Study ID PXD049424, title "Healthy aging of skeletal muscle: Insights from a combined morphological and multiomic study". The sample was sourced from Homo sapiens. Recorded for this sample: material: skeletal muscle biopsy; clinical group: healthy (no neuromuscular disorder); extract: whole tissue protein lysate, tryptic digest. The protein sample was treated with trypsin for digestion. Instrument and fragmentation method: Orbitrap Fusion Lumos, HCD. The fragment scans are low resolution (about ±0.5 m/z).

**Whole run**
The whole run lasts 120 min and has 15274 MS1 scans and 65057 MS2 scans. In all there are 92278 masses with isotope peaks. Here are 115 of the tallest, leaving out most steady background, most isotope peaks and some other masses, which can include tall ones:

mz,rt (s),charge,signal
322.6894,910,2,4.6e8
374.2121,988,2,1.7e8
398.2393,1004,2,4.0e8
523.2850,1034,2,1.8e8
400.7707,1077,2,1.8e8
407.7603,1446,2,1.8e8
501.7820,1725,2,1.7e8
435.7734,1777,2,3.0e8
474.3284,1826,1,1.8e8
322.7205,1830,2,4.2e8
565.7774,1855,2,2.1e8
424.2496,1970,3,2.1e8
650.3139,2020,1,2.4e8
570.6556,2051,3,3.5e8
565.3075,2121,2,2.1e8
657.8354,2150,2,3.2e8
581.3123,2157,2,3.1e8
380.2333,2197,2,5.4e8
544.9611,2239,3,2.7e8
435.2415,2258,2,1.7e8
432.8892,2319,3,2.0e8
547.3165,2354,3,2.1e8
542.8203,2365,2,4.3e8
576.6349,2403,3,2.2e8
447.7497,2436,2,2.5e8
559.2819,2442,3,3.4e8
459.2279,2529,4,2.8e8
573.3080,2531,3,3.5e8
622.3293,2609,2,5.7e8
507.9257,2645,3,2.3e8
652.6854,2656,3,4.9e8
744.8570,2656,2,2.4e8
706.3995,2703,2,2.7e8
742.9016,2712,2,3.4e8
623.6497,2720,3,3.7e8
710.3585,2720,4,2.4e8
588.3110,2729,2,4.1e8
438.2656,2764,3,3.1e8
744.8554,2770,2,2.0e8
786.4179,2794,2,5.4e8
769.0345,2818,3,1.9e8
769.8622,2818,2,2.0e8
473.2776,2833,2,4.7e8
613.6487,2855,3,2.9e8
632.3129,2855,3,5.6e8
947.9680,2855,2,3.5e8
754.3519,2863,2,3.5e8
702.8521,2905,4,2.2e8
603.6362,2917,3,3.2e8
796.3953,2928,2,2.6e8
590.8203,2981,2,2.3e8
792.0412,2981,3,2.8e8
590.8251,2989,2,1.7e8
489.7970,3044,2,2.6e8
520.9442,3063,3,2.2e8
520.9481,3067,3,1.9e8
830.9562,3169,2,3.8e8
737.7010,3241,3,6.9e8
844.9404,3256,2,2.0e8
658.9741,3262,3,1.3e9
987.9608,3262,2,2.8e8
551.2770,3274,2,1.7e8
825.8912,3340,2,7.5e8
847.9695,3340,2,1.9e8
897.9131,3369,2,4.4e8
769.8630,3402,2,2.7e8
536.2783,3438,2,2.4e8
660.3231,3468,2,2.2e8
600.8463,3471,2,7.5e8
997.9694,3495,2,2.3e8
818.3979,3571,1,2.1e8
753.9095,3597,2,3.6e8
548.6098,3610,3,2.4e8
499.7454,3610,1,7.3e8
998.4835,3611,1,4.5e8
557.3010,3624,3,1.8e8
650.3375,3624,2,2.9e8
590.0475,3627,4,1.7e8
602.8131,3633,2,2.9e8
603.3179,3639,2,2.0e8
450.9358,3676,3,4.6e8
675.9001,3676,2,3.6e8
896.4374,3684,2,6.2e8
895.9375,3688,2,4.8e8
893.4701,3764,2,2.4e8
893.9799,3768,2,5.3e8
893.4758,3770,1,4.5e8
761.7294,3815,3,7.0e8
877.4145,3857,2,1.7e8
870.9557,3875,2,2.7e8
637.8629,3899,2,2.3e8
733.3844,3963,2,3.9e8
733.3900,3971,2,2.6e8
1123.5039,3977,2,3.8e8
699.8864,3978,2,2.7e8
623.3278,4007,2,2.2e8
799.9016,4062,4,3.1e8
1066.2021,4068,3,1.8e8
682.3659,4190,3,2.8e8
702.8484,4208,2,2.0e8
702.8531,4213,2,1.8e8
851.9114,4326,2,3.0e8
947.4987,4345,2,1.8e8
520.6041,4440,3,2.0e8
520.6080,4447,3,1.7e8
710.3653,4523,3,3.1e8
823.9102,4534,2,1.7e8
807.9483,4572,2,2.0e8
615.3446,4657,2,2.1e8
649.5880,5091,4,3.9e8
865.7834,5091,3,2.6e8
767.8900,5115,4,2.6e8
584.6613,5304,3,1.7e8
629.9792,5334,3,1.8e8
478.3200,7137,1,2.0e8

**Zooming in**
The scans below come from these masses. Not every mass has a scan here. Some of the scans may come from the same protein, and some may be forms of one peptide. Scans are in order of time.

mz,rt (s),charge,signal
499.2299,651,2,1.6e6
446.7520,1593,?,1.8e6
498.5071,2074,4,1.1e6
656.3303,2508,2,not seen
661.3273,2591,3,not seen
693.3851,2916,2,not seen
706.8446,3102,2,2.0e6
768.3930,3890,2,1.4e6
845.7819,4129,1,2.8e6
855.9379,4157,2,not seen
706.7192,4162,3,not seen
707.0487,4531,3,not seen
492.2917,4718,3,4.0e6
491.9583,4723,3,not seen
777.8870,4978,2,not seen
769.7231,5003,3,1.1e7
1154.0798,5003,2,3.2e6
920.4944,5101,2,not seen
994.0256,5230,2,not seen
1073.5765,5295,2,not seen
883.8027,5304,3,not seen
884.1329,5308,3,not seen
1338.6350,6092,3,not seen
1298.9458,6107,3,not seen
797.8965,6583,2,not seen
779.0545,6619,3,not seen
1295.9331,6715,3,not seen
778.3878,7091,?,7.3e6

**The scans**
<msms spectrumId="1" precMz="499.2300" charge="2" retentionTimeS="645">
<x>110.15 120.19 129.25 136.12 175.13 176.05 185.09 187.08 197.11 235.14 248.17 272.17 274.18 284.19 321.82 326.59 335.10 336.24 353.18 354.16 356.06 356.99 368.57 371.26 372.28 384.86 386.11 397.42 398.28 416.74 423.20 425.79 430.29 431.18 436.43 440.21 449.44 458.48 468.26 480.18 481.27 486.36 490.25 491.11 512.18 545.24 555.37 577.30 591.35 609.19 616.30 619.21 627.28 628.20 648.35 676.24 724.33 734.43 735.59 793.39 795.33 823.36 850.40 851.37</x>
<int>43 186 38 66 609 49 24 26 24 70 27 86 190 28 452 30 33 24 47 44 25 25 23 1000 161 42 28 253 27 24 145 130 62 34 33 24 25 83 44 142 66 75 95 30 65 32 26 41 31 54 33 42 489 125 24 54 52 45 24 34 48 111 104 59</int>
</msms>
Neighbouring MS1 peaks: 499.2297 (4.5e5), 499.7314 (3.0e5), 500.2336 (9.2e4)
Best candidate: FGC[+47.9847]RDPVR 0.90
Source protein: Glycogen phosphorylase, muscle form (PYGM, P11217) (or a close relative)
Peaks accounted for:
mz,ion
175.13,y1
187.08,b2-18
274.18,y2
321.82,y5^2
356.06,b3
371.26,y3
372.28,y3 M+1
397.42,y6^2
425.79,y7^2
468.26,y4-18
486.36,y4
490.25,precursor-18^2
512.18,b4
609.19,b5-18
627.28,b5
628.20,b5 M+1
724.33,b6
793.39,y6
795.33,a7
823.36,b7
850.40,y7
851.37,y7 M+1

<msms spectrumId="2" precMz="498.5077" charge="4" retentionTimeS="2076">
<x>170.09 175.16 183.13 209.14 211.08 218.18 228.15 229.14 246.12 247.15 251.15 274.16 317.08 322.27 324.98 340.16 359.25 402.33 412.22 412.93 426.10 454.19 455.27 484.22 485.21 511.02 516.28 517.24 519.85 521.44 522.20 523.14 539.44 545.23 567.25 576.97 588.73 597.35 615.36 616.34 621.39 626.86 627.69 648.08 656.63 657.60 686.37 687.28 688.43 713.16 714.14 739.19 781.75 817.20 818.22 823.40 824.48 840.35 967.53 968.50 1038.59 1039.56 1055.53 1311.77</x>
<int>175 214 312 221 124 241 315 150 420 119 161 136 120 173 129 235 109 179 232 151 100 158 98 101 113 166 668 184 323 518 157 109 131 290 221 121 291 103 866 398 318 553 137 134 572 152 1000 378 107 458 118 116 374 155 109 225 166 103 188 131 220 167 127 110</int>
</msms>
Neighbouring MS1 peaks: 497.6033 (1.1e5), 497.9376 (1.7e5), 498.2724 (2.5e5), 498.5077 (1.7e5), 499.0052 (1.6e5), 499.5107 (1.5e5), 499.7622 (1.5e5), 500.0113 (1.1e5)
Best candidate: INMAHLC[+57.0215]IAGSHAVNGVAR 0.99
Source protein: Glycogen phosphorylase, muscle form (PYGM, P11217)
Peaks accounted for:
mz,ion
175.16,y1
211.08,b2-17
228.15,b2
246.12,y2
359.25,b3
402.33,y4
412.22,b4-18 or y8^2
484.22,y10^2
516.28,y5
517.24,y5 M+1
519.85,y11^2
521.44,y15^3
545.23,y16^3
567.25,b5
588.73,y17^3
597.35,y6-18
615.36,y6
616.34,y6 M+1
626.86,y18^3
656.63,y13^2
686.37,y7
687.28,y7 M+1
713.16,y14^2
781.75,y15^2
817.20,y16^2
823.40,y8
840.35,b7
967.53,y10
968.50,y10 M+1
1038.59,y11
1039.56,y11 M+1
1311.77,y13

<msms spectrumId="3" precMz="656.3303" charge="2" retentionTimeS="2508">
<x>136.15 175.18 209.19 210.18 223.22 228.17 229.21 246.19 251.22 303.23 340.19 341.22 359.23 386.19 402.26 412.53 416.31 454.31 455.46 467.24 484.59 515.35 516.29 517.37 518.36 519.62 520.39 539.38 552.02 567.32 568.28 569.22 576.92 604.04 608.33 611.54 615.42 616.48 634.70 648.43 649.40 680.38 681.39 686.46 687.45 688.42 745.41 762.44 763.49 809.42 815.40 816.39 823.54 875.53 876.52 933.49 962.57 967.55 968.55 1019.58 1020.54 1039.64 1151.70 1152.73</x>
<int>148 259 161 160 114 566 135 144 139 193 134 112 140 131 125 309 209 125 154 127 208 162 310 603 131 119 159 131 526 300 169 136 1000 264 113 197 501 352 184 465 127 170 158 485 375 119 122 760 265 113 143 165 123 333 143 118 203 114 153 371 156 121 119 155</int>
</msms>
Against scan 2, the neutral mass is about 679.36 Da lighter. The peaks in common include that scan's y1, y5, y6, y7 and y8.
Best candidate: C[+57.0215]IAGSHAVNGVAR 0.99
Source protein: Glycogen phosphorylase, muscle form (PYGM, P11217)
Peaks accounted for:
mz,ion
175.18,y1
228.17,y2-18
246.19,y2 or a2
402.26,b4 or y4
412.53,y8^2
484.59,y10^2 or b10^2
516.29,y5
608.33,b6-18
615.42,y6
686.46,y7
823.54,y8
967.55,y10 or b10
1151.70,y12

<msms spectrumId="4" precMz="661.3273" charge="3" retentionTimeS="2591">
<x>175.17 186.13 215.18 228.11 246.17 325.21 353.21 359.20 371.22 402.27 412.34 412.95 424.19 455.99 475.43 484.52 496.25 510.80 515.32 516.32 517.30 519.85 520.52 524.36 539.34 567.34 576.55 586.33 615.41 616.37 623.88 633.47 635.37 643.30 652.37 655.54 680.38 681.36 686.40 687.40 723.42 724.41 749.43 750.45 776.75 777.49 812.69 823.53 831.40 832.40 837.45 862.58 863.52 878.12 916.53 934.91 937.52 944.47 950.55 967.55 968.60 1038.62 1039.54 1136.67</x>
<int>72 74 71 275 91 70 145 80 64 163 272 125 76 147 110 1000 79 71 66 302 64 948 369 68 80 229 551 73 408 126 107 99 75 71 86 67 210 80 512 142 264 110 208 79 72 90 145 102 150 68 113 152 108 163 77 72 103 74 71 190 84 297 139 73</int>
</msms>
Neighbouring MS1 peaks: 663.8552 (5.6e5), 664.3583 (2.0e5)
Against scan 2, the neutral mass is about 9.04 Da lighter. The peaks in common include scan 2's y5, y6, y7, y8, y10, y10^2, y11 and y11^2. Shifted by that mass, divided by the ion's charge: that scan's b7 to 831.40, y16^2 to 812.69, y18^3 to 623.88.
Best candidate: INMAHLC[+47.9847]IAGSHAVNGVAR 0.90
Source protein: Glycogen phosphorylase, muscle form (PYGM, P11217)
Peaks accounted for:
mz,ion
175.17,y1
228.11,b2
246.17,y2
359.20,b3
402.27,y4
412.34,y8^2 or b4-18
455.99,y9^2
475.43,y10-18^2
484.52,y10^2
510.80,y11-18^2
516.32,y5
517.30,y5 M+1
519.85,y11^2
539.34,a5
567.34,b5
576.55,y12^2
615.41,y6
616.37,y6 M+1
623.88,y18^3
655.54,precursor-18^3
680.38,b6
681.36,b6 M+1
686.40,y7
687.40,y7 M+1
812.69,y16^2
823.53,y8
831.40,b7
832.40,b7 M+1
878.12,y17^2
916.53,a8
934.91,y18^2
944.47,b8
950.55,y10-17
967.55,y10
968.60,y10 M+1
1038.62,y11
1039.54,y11 M+1

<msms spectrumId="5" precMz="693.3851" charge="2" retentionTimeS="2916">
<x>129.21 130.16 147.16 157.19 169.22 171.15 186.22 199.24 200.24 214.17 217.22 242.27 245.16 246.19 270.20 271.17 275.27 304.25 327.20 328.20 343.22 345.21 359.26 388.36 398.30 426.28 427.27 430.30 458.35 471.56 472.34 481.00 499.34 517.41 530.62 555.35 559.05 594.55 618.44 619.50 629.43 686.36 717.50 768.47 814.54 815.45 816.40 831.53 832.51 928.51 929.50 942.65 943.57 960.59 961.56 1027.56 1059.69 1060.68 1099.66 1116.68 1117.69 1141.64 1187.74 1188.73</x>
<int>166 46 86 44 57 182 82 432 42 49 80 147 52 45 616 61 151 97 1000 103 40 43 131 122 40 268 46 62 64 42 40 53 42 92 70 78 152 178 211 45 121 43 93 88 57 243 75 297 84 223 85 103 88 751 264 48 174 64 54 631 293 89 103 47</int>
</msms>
Best candidate: [+27.9949]-GLAGVENVTELKK 0.90
Source protein: Glycogen phosphorylase, muscle form (PYGM, P11217)
Peaks accounted for:
mz,ion
129.21,y1-18
147.16,y1
171.15,a2
199.24,b2
242.27,a3
270.20,b3
275.27,y2
327.20,b4
359.26,y6^2
388.36,y3
398.30,a5
426.28,b5
427.27,b5 M+1
481.00,y8^2
499.34,y4-18
517.41,y4
555.35,b6
559.05,y10^2
594.55,y11^2
618.44,y5
619.50,y5 M+1
717.50,y6
768.47,b8
814.54,y7-17
831.53,y7
832.51,y7 M+1
942.65,y8-18
960.59,y8
961.56,y8 M+1
1059.69,y9
1060.68,y9 M+1
1099.66,y10-17
1116.68,y10
1117.69,y10 M+1
1187.74,y11
1188.73,y11 M+1

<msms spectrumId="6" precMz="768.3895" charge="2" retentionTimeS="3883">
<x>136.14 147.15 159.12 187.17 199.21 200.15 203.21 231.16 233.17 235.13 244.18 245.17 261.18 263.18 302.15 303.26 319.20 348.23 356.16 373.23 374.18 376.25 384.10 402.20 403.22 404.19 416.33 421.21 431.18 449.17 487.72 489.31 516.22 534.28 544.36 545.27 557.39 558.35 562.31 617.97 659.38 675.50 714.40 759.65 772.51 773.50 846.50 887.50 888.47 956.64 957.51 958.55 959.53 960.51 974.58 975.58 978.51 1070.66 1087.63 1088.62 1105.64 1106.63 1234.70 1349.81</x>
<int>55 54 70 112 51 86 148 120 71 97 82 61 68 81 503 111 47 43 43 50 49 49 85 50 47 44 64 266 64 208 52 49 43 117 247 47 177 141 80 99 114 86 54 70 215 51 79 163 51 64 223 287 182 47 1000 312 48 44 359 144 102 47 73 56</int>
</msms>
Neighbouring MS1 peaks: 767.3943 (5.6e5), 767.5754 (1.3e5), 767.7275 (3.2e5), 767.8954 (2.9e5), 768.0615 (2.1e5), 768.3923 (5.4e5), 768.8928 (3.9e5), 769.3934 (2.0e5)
Best candidate: GEDFISDLDQLRK 0.99
Source protein: Glycogen phosphorylase, muscle form (PYGM, P11217)
Peaks accounted for:
mz,ion
147.15,y1
159.12,a2
187.17,b2
302.15,b3
303.26,y2
416.33,y3
421.21,a4
431.18,b4-18
449.17,b4
534.28,a5
544.36,y4
562.31,b5
617.97,y10^2
659.38,y5
675.50,y11^2
759.65,precursor-18^2
772.51,y6
773.50,y6 M+1
887.50,y7
888.47,y7 M+1
956.64,y8-18
957.51,y8-17
974.58,y8
975.58,y8 M+1
1070.66,y9-17
1087.63,y9
1088.62,y9 M+1
1234.70,y10
1349.81,y11

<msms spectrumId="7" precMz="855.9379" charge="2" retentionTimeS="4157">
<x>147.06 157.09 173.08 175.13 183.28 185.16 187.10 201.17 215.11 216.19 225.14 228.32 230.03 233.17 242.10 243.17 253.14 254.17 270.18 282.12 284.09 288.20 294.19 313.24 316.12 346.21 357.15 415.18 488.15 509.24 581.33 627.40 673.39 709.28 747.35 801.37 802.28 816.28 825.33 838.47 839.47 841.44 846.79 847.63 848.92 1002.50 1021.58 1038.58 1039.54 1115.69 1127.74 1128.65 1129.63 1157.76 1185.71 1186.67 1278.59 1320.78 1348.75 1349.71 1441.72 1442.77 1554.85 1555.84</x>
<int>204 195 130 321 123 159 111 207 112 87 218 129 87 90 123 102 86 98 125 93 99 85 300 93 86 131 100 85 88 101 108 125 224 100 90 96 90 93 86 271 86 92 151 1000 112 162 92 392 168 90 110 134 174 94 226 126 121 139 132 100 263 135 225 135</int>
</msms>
Best candidate: RIYYLSLEFYMGR 0.99
Source protein: Glycogen phosphorylase, muscle form (PYGM, P11217) (or a close relative)
Peaks accounted for:
mz,ion
157.09,y1-18
175.13,y1
215.11,y2-17
253.14,b2-17
270.18,b2
346.21,y3-17
509.24,y4-17
673.39,y5
1002.50,y8
1021.58,b8-17
1038.58,b8
1039.54,b8 M+1
1115.69,y9
1185.71,b9
1186.67,b9 M+1
1278.59,y10
1320.78,a10
1348.75,b10
1349.71,b10 M+1
1441.72,y11
1442.77,y11 M+1
1554.85,y12
1555.84,y12 M+1

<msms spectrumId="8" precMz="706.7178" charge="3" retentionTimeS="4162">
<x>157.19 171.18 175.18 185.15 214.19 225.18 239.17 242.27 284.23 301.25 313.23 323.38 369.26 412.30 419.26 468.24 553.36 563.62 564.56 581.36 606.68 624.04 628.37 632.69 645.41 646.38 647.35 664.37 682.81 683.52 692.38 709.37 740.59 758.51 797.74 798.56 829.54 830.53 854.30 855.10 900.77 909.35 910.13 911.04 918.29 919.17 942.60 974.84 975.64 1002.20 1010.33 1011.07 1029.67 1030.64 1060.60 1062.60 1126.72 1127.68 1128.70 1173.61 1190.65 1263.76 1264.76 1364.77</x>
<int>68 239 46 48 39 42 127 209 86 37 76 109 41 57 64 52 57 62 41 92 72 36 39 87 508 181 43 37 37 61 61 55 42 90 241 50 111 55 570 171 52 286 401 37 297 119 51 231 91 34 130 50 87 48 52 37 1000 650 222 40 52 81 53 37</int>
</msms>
Best candidate: VAIQLNDTHPSLAIPELMR 0.98
Source protein: Glycogen phosphorylase, muscle form (PYGM, P11217)
Peaks accounted for:
mz,ion
157.19,y1-18
171.18,b2
175.18,y1
284.23,b3
323.38,y5^2
412.30,b4
419.26,y3
628.37,y5-17
632.69,y11^2
645.41,y5
646.38,y5 M+1
758.51,y6
797.74,y14^2
829.54,y7
830.53,y7 M+1
854.30,y15^2
918.29,y16^2
942.60,y8
974.84,y17^2
1010.33,y18^2
1029.67,y9
1030.64,y9 M+1
1126.72,y10
1127.68,y10 M+1
1263.76,y11
1264.76,y11 M+1
1364.77,y12

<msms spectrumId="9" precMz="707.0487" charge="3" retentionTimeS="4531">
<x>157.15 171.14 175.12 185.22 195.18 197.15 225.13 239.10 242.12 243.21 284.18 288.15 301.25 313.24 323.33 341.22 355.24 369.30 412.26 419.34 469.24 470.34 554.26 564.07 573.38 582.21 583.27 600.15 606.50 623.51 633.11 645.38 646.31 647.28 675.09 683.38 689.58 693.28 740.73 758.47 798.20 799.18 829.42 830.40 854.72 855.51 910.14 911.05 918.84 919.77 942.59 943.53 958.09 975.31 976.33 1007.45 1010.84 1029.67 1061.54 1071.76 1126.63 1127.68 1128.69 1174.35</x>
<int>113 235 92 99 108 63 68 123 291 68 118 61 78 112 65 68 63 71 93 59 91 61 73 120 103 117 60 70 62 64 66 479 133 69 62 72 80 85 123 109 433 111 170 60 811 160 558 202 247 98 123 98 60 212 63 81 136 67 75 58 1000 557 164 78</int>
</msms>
Against scan 8, this peptide measures about 0.99 Da heavier. Recurring here: that scan's y6, y7, y8, y9, y10, y14^2, y15^2 and y17^2.
Best candidate: VAIQLN[+0.9840]DTHPSLAIPELMR 0.85
Source protein: Glycogen phosphorylase, muscle form (PYGM, P11217)
Peaks accounted for:
mz,ion
157.15,y1-18
171.14,b2
175.12,y1
284.18,b3
288.15,y2-18
323.33,y5^2
412.26,b4
419.34,y3
564.07,y10^2
645.38,y5
646.31,y5 M+1
740.73,y13^2
758.47,y6
798.20,y14^2
829.42,y7
830.40,y7 M+1
854.72,y15^2
918.84,y16^2
942.59,y8
975.31,y17^2
1010.84,y18^2
1029.67,y9
1126.63,y10
1127.68,y10 M+1

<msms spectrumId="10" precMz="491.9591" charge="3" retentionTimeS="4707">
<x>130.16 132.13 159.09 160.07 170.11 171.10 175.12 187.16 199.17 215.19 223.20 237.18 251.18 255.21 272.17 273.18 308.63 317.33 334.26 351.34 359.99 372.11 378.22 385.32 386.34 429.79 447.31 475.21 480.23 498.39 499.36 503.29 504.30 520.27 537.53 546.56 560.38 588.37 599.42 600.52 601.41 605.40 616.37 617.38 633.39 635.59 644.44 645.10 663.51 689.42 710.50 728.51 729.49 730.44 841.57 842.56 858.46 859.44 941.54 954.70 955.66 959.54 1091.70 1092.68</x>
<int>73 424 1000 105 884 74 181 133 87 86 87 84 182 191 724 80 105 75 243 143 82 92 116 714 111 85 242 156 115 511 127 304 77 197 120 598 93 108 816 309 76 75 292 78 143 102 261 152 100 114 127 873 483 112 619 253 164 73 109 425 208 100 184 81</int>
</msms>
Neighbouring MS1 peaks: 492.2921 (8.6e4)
Best candidate: WPVHLLETLLPR 0.99
Source protein: Glycogen phosphorylase, muscle form (PYGM, P11217)
Peaks accounted for:
mz,ion
159.09,immonium W
175.12,y1
255.21,y2-17
272.17,y2
317.33,b5^2
385.32,y3
386.34,y3 M+1
498.39,y4
499.36,y4 M+1
520.27,b4
537.53,y9-18^2
546.56,y9^2
599.42,y5
600.52,y5 M+1
605.40,a5
633.39,b5
635.59,y11-18^2
644.44,y11^2
710.50,y6-18
728.51,y6
729.49,y6 M+1
841.57,y7
842.56,y7 M+1
954.70,y8
955.66,y8 M+1
1091.70,y9
1092.68,y9 M+1

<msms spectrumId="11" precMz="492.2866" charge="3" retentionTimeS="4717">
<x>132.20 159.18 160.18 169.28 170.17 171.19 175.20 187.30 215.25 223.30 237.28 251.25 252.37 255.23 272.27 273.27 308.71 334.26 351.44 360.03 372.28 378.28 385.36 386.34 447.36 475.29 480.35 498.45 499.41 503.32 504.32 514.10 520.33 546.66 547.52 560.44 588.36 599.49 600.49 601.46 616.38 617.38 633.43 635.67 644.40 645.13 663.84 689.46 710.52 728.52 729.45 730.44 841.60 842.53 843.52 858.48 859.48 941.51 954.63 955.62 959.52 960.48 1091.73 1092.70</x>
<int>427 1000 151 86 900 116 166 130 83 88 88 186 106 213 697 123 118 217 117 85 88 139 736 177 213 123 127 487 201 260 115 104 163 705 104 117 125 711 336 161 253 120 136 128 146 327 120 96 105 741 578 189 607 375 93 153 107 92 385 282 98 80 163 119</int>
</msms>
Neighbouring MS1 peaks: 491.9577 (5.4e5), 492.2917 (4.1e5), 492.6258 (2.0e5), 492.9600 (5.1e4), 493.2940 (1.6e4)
Best candidate: WPVHLLETLLPR at M+1 0.55
Source protein: Glycogen phosphorylase, muscle form (PYGM, P11217), if the peptide is right
Peaks accounted for:
mz,ion
159.18,immonium W
175.20,y1
255.23,y2-17
272.27,y2
385.36,y3
386.34,y3 M+1
498.45,y4
499.41,y4 M+1
520.33,b4
546.66,y9^2
599.49,y5
600.49,y5 M+1
633.43,b5
635.67,y11-18^2
644.40,y11^2
710.52,y6-18
728.52,y6
841.60,y7
842.53,y7 M+1
954.63,y8
955.62,y8 M+1
1091.73,y9
1092.70,y9 M+1

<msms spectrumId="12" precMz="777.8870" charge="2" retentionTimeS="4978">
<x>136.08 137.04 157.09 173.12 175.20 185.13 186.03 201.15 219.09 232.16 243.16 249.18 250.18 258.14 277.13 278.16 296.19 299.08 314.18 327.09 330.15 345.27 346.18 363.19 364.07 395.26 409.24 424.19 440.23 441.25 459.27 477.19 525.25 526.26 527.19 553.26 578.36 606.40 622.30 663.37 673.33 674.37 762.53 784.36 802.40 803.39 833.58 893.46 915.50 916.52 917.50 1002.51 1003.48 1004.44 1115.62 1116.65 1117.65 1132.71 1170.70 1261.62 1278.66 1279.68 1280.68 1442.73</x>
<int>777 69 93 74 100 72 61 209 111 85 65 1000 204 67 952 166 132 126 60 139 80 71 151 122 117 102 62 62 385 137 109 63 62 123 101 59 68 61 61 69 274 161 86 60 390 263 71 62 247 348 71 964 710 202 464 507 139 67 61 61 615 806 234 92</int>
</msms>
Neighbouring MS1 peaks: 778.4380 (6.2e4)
Relative to scan 7, this peptide measures about 156.10 Da lighter. Shared peaks include scan 7's y1, y5, y8, y9 and y10.
Best candidate: IYYLSLEFYMGR 0.99
Source protein: Glycogen phosphorylase, muscle form (PYGM, P11217) (or a close relative)
Peaks accounted for:
mz,ion
136.08,immonium Y
157.09,y1-18
175.20,y1
232.16,y2
249.18,a2
277.13,b2
345.27,y3-18
346.18,y3-17
363.19,y3
440.23,b3
441.25,b3 M+1
525.25,a4
526.26,y4
553.26,b4
622.30,b5-18
673.33,y5
784.36,y6-18
802.40,y6
915.50,y7
1002.51,y8
1003.48,y8 M+1
1115.62,y9
1261.62,y10-17
1278.66,y10

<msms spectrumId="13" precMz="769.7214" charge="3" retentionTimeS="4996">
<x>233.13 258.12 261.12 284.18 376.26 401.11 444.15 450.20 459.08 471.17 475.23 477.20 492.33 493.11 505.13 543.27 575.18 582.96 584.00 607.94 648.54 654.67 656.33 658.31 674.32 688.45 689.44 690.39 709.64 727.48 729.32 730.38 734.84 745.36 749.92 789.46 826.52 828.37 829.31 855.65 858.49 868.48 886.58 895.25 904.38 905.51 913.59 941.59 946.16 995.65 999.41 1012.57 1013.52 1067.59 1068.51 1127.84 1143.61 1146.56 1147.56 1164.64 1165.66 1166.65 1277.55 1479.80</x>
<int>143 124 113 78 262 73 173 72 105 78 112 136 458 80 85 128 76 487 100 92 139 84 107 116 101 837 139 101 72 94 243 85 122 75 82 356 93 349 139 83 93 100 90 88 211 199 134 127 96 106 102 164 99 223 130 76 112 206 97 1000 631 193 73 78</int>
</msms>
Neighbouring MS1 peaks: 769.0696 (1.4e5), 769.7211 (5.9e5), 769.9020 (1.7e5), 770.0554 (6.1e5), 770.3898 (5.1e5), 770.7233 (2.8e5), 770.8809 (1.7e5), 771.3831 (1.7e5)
Best candidate: WVDTQVVLAMPYDTPVPGYR 0.99
Source protein: Glycogen phosphorylase, muscle form (PYGM, P11217)
Peaks accounted for:
mz,ion
258.12,a2
401.11,b3
475.23,y4-17
492.33,y4
582.96,y10^2
648.54,y11^2
688.45,y6
689.44,y6 M+1
729.32,b6
730.38,b6 M+1
789.46,y7
828.37,b7
829.31,b7 M+1
886.58,y8-18
904.38,y8
913.59,a8
941.59,b8
995.65,b9-17
1012.57,b9
1013.52,b9 M+1
1067.59,y9
1068.51,y9 M+1
1143.61,b10
1146.56,y10-18
1147.56,y10-18 M+1
1164.64,y10
1165.66,y10 M+1
1277.55,y11-18
1479.80,y13

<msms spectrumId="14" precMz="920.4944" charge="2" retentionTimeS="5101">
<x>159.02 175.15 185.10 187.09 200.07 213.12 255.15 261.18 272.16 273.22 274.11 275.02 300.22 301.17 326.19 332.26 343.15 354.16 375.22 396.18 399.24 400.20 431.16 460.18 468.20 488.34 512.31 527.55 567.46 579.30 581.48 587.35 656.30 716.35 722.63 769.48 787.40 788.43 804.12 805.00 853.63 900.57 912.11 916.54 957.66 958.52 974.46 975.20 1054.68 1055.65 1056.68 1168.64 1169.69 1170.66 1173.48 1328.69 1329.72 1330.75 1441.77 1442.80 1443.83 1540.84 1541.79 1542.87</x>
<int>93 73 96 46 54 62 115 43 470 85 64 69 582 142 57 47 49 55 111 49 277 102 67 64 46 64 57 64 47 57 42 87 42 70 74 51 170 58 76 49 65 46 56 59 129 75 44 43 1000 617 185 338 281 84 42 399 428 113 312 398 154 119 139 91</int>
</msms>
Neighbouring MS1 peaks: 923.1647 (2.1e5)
Best candidate: WLVLC[+57.0215]NPGLAEVIAER 0.99
Source protein: Glycogen phosphorylase, muscle form (PYGM, P11217)
Peaks accounted for:
mz,ion
175.15,y1
272.16,a2
300.22,b2
375.22,y3
399.24,b3
400.20,b3 M+1
488.34,y4
512.31,b4
587.35,y5
716.35,y6
787.40,y7
788.43,y7 M+1
900.57,y8
957.66,y9
958.52,y9 M+1
1054.68,y10
1055.65,y10 M+1
1168.64,y11
1169.69,y11 M+1
1328.69,y12
1441.77,y13
1540.84,y14
1541.79,y14 M+1

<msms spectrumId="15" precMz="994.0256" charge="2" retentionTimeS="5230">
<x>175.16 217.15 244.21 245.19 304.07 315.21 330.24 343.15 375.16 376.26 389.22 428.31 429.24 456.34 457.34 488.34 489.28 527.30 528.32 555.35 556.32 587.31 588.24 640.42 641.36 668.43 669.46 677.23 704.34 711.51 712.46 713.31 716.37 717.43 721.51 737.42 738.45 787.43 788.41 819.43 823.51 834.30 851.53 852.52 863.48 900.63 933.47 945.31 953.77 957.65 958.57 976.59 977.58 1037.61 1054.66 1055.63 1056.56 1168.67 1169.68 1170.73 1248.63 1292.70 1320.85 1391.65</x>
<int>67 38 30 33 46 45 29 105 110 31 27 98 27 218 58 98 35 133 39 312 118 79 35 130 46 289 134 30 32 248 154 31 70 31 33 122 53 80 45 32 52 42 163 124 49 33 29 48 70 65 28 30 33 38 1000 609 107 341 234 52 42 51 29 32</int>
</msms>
Relative to scan 14, the neutral mass is about 147.06 Da heavier. The peaks in common include that scan's y4, y5, y6, y7, y8, y9, y10 and y11.
Best candidate: RWLVLC[+47.9847]NPGLAEVIAER 0.90
Source protein: Glycogen phosphorylase, muscle form (PYGM, P11217)
Peaks accounted for:
mz,ion
175.16,y1
304.07,y2
315.21,a2
343.15,b2
375.16,y3
376.26,y3 M+1
428.31,a3
456.34,b3
457.34,b3 M+1
488.34,y4
489.28,y4 M+1
527.30,a4
555.35,b4
556.32,b4 M+1
587.31,y5
588.24,y5 M+1
640.42,a5
668.43,b5
669.46,b5 M+1
716.37,y6
717.43,y6 M+1
787.43,y7
788.41,y7 M+1
819.43,b6
900.63,y8
933.47,b7
957.65,y9
958.57,y9 M+1
1037.61,y10-17
1054.66,y10
1055.63,y10 M+1
1168.67,y11
1169.68,y11 M+1

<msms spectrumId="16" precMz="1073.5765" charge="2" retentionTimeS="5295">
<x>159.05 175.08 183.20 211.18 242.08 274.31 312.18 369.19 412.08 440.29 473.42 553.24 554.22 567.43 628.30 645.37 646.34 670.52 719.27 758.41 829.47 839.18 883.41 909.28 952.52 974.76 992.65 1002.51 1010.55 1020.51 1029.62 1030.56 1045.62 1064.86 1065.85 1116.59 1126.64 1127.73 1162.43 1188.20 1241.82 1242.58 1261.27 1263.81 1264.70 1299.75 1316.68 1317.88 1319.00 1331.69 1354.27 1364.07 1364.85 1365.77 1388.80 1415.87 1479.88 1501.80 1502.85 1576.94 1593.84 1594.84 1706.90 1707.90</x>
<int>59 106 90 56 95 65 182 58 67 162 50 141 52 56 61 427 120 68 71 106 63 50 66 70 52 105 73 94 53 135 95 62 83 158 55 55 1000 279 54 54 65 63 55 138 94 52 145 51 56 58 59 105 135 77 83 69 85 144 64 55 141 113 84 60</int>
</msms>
Compared with scan 8, the neutral mass is about 28.01 Da heavier. The peaks in common include that scan's y5, y6, y7, y9, y10, y11, y12 and y17^2. Shifted by that mass: that scan's b3 to 312.18, b4 to 440.29.
Best candidate: [+27.9949]-VAIQLNDTHPSLAIPELMR 0.80
Source protein: Glycogen phosphorylase, muscle form (PYGM, P11217), if the peptide is right
Peaks accounted for:
mz,ion
175.08,y1
312.18,b3
440.29,b4
553.24,b5
554.22,b5 M+1
628.30,y5-17
645.37,y5
646.34,y5 M+1
758.41,y6
829.47,y7
883.41,b8
974.76,y17^2
1002.51,b9-18
1020.51,b9
1029.62,y9
1030.56,y9 M+1
1064.86,precursor-18^2
1126.64,y10
1127.73,y10 M+1
1263.81,y11
1264.70,y11 M+1
1299.75,b12-18
1364.85,y12
1365.77,y12 M+1
1388.80,b13
1479.88,y13
1501.80,b14
1502.85,b14 M+1
1576.94,y14-17
1593.84,y14
1594.84,y14 M+1
1706.90,y15
1707.90,y15 M+1

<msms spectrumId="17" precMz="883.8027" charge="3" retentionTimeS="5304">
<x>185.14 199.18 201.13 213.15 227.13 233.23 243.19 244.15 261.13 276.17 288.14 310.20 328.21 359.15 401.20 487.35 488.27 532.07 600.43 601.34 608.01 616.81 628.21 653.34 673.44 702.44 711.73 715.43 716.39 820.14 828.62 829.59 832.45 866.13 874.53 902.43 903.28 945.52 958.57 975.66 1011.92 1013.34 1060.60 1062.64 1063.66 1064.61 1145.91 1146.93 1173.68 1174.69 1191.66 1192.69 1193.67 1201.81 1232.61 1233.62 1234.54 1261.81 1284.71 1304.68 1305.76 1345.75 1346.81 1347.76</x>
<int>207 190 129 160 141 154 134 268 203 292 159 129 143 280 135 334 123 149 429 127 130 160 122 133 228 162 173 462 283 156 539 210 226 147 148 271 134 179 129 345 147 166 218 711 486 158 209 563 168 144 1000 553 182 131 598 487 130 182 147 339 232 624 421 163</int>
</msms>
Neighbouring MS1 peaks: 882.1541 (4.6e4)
Best candidate: KTEPATGFIDGDLIESFLDISRPK 0.90
Source protein: DNA damage-binding protein 1 (DDB1, Q16531)
Peaks accounted for:
mz,ion
213.15,b2-17
227.13,y2-17
244.15,y2
359.15,b3
487.35,y4
488.27,y4 M+1
532.07,y9^2
600.43,y5
601.34,y5 M+1
608.01,b12-18^2
616.81,b12^2
673.44,b13^2
715.43,y6
828.62,y7
829.59,y7 M+1
832.45,b8
902.43,b17-18^2
945.52,b9
958.57,y8-17
975.66,y8
1011.92,y18^2
1060.60,b10
1062.64,y9
1063.66,y9 M+1
1173.68,y10-18
1191.66,y10
1192.69,y10 M+1
1201.81,y22-18^2
1232.61,b12
1233.62,b12 M+1
1304.68,y11
1305.76,y11 M+1
1345.75,b13
1346.81,b13 M+1

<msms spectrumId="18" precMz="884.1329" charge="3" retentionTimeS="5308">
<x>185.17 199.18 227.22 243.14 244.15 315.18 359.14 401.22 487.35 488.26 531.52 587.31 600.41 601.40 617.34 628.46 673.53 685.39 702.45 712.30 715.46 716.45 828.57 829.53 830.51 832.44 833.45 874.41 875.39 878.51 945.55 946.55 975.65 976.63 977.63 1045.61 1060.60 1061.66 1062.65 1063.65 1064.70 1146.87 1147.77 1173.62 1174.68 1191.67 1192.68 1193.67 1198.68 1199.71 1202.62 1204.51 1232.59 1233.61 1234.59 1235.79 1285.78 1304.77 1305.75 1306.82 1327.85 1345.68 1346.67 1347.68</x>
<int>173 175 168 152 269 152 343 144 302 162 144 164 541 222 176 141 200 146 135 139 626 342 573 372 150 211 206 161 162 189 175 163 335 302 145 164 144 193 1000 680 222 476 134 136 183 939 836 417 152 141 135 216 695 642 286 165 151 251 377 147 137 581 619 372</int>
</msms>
Best candidate: KTEPATGFIDGDLIESFLDISRPK at M+1 0.85
Source protein: DNA damage-binding protein 1 (DDB1, Q16531)
Peaks accounted for:
mz,ion
227.22,y2-17
244.15,y2
359.14,b3
487.35,y4
600.41,y5
601.40,y5 M+1
628.46,b6
673.53,b13^2
685.39,b7
715.46,y6
716.45,y6 M+1
828.57,y7
829.53,y7 M+1
832.44,b8
945.55,b9
975.65,y8
1045.61,y9-17
1060.60,b10
1062.65,y9
1063.65,y9 M+1
1173.62,y10-18
1174.68,y10-17
1191.67,y10
1192.68,y10 M+1
1232.59,b12
1233.61,b12 M+1
1304.77,y11
1345.68,b13

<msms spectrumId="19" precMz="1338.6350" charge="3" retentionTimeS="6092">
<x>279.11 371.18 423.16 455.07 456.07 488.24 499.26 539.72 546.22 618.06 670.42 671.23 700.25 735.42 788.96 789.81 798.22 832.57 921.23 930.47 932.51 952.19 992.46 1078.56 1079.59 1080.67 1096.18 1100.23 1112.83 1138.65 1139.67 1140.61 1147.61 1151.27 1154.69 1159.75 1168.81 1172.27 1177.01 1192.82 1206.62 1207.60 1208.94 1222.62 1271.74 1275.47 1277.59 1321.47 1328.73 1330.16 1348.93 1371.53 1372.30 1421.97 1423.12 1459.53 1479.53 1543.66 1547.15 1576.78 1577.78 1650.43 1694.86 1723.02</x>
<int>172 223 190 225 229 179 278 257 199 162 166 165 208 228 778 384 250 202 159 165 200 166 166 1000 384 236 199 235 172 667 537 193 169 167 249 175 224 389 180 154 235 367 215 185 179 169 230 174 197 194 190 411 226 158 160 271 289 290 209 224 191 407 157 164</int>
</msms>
Best candidate: DTC[+47.9847]SYVNVEDVSGAISHLSLGEIPAMAQPFVSSEERK 0.35
Source protein: a variant or close relative of Glycogenin-1 (GYG1, P46976), if the peptide is right
Peaks accounted for:
mz,ion
455.07,b4
539.72,y9^2
618.06,b5
735.42,y6
788.96,y14^2
930.47,b8
1078.56,y9
1079.59,y9 M+1
1206.62,y10
1207.60,y22^2
1277.59,y11
1371.53,y26^2
1576.78,y14
1577.78,y14 M+1

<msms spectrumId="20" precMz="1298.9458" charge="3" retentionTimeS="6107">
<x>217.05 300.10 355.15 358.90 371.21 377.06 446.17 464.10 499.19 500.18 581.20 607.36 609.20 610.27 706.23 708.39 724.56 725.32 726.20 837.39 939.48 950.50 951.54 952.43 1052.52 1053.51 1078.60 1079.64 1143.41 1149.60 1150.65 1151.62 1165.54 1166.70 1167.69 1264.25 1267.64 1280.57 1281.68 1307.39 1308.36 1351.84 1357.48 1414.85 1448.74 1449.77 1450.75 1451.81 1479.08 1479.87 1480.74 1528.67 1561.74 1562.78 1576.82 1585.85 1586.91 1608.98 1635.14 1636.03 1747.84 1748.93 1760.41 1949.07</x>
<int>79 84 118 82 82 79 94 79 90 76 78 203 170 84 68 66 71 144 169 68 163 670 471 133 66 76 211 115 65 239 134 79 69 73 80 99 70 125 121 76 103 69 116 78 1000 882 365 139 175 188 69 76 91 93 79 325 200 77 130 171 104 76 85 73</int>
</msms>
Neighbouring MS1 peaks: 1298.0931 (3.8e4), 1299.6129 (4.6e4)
Best candidate: DTC[+57.0215]SYVNVEDVSGAISHLSLGEIPAMAQPFVSSEER 0.99
Source protein: a variant or close relative of Glycogenin-1 (GYG1, P46976)
Peaks accounted for:
mz,ion
217.05,b2
377.06,b3
446.17,b4-18
464.10,b4
607.36,y5
609.20,b5-18
610.27,b5-18 M+1
706.23,y6
708.39,b6-18
726.20,b6
939.48,b8
950.50,y8
951.54,y8 M+1
1078.60,y9
1079.64,y9 M+1
1143.41,y21^2
1149.60,y10
1150.65,y10 M+1
1165.54,b10-18
1167.69,b22^2
1280.57,y11
1281.68,y11 M+1
1307.39,y25^2
1308.36,b25^2
1351.84,y12
1448.74,y13
1449.77,y13 M+1
1479.08,y28^2
1561.74,y14
1562.78,y14 M+1
1635.14,y31^2
1636.03,b31-18^2
1747.84,y16
1748.93,y16 M+1

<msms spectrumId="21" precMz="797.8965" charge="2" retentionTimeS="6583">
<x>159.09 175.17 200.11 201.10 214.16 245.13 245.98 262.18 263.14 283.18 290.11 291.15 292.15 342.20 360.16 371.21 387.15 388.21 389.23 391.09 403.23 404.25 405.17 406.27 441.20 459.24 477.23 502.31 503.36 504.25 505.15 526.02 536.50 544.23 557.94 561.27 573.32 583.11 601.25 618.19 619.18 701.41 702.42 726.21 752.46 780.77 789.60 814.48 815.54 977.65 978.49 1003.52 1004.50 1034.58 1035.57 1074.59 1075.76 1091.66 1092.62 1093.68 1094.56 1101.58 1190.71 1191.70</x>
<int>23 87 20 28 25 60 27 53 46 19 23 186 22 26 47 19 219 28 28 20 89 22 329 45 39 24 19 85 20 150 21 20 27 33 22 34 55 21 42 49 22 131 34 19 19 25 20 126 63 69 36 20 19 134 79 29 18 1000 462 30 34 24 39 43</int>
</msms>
Best candidate: [+27.9949]-DFNVGGYIQAVLDR 0.70
Source protein: Glycogen phosphorylase, muscle form (PYGM, P11217), if the peptide is right
Peaks accounted for:
mz,ion
175.17,y1
290.11,y2
291.15,b2
387.15,b3-18
403.23,y3
404.25,y3 M+1
405.17,b3
406.27,b3 M+1
502.31,y4
503.36,y4 M+1
504.25,b4
505.15,b4 M+1
544.23,b5-17
561.27,b5
573.32,y5
601.25,b6-17
618.19,b6
619.18,b6 M+1
701.41,y6
702.42,y6 M+1
814.48,y7
815.54,y7 M+1
977.65,y8
978.49,y8 M+1
1034.58,y9
1035.57,y9 M+1
1074.59,y10-17
1075.76,y10-17 M+1
1091.66,y10
1092.62,y10 M+1
1190.71,y11

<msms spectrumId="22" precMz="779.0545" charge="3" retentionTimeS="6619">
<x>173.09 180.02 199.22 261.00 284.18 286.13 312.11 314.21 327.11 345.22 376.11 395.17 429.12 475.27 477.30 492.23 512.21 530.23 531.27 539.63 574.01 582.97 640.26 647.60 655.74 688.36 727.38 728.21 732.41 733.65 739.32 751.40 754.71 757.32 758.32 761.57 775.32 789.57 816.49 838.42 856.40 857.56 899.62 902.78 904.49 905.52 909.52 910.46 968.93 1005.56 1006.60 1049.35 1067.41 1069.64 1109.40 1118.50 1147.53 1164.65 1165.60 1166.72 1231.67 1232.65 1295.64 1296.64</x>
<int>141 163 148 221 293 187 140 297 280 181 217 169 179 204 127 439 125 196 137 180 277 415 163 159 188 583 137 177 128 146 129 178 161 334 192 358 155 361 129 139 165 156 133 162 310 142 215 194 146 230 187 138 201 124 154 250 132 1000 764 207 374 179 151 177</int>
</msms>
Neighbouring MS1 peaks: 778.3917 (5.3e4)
Relative to scan 13, this peptide measures about 28.00 Da heavier. The peaks in common include scan 13's y4, y6, y7, y8, y9, y10 and y10^2. Shifted by that mass: that scan's b3 to 429.12, b6 to 757.32, b7 to 856.40.
Best candidate: [+27.9949]-WVDTQVVLAMPYDTPVPGYR 0.90
Source protein: Glycogen phosphorylase, muscle form (PYGM, P11217)
Peaks accounted for:
mz,ion
286.13,a2
314.21,b2
395.17,y3
429.12,b3
475.27,y4-17
492.23,y4
512.21,b4-18
530.23,b4
582.97,y10^2
640.26,b5-18
688.36,y6
739.32,b6-18
757.32,b6
758.32,b6 M+1
789.57,y7
838.42,b7-18
856.40,b7
904.49,y8
905.52,y8 M+1
1067.41,y9
1147.53,y10-17
1164.65,y10
1165.60,y10 M+1
1295.64,y11

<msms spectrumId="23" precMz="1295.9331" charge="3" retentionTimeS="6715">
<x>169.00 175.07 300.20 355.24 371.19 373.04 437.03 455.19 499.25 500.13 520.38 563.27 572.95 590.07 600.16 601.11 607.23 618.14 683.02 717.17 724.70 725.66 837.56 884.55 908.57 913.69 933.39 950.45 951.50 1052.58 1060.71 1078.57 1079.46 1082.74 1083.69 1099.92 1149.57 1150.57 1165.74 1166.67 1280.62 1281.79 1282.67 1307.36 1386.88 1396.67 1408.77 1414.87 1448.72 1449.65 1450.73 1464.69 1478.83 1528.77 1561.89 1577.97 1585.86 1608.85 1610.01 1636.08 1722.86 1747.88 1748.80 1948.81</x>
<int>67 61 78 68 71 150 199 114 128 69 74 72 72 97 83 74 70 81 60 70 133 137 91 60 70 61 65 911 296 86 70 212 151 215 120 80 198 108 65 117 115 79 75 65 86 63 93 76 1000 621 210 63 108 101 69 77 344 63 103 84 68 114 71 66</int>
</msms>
Best candidate: DTC[+47.9847]SYVNVEDVSGAISHLSLGEIPAMAQPFVSSEER 0.35
Source protein: a variant or close relative of Glycogenin-1 (GYG1, P46976), if the peptide is right
Peaks accounted for:
mz,ion
175.07,y1
437.03,b4-18
455.19,b4
520.38,y4
600.16,b5-18
607.23,y5
618.14,b5
717.17,b6
913.69,b17^2
933.39,y8-17
950.45,y8
951.50,y8 M+1
1078.57,y9
1079.46,y9 M+1
1099.92,y20^2
1149.57,y10
1150.57,y10 M+1
1280.62,y11
1281.79,y11 M+1
1307.36,y25^2
1448.72,y13
1449.65,y13 M+1
1478.83,y28^2
1561.89,y14
1747.88,y16
1748.80,y16 M+1

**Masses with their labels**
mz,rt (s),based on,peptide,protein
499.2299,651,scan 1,FGC[+47.9847]RDPVR,PYGM (or a close relative)
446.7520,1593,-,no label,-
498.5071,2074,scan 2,INMAHLC[+57.0215]IAGSHAVNGVAR,PYGM
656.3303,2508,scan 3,C[+57.0215]IAGSHAVNGVAR,PYGM
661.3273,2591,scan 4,INMAHLC[+47.9847]IAGSHAVNGVAR,PYGM
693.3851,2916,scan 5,[+27.9949]-GLAGVENVTELKK,PYGM
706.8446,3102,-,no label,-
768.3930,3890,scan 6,GEDFISDLDQLRK,PYGM
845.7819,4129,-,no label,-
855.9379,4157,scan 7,RIYYLSLEFYMGR,PYGM (or a close relative)
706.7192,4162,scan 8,VAIQLNDTHPSLAIPELMR,PYGM
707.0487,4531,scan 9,VAIQLN[+0.9840]DTHPSLAIPELMR,PYGM
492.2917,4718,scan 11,WPVHLLETLLPR at M+1 (uncertain),"PYGM, if the peptide is right"
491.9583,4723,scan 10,WPVHLLETLLPR,PYGM
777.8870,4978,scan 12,IYYLSLEFYMGR,PYGM (or a close relative)
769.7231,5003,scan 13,WVDTQVVLAMPYDTPVPGYR,PYGM
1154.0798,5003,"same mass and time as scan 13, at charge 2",WVDTQVVLAMPYDTPVPGYR,PYGM
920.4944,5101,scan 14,WLVLC[+57.0215]NPGLAEVIAER,PYGM
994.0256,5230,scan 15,RWLVLC[+47.9847]NPGLAEVIAER,PYGM
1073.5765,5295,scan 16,[+27.9949]-VAIQLNDTHPSLAIPELMR (uncertain),"PYGM, if the peptide is right"
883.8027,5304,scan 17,KTEPATGFIDGDLIESFLDISRPK,DDB1
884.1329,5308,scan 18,KTEPATGFIDGDLIESFLDISRPK at M+1,DDB1
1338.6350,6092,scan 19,DTC[+47.9847]SYVNVEDVSGAISHLSLGEIPAMAQPFVSSEERK (only a guess),"a variant or close relative of GYG1, if the peptide is right"
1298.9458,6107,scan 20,DTC[+57.0215]SYVNVEDVSGAISHLSLGEIPAMAQPFVSSEER,a variant or close relative of GYG1
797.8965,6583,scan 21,[+27.9949]-DFNVGGYIQAVLDR (uncertain),"PYGM, if the peptide is right"
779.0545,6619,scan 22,[+27.9949]-WVDTQVVLAMPYDTPVPGYR,PYGM
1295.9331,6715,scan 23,DTC[+47.9847]SYVNVEDVSGAISHLSLGEIPAMAQPFVSSEER (only a guess),"a variant or close relative of GYG1, if the peptide is right"
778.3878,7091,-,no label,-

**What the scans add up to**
- Scans 1, 2, 3, 4, 5, 6, 7, 8, 9, 10, 12, 13, 14, 15 and 22: 12 peptides of Glycogen phosphorylase, muscle form (PYGM, P11217). These scans cover residues 18-30, 82-94, 216-235, 317-324, 334-352, 388-399, 440-458, 491-507 and 509-521 of its 842 residues. 3 of the peptides could also come from a close relative. Scans 11, 16 and 21 may belong here too.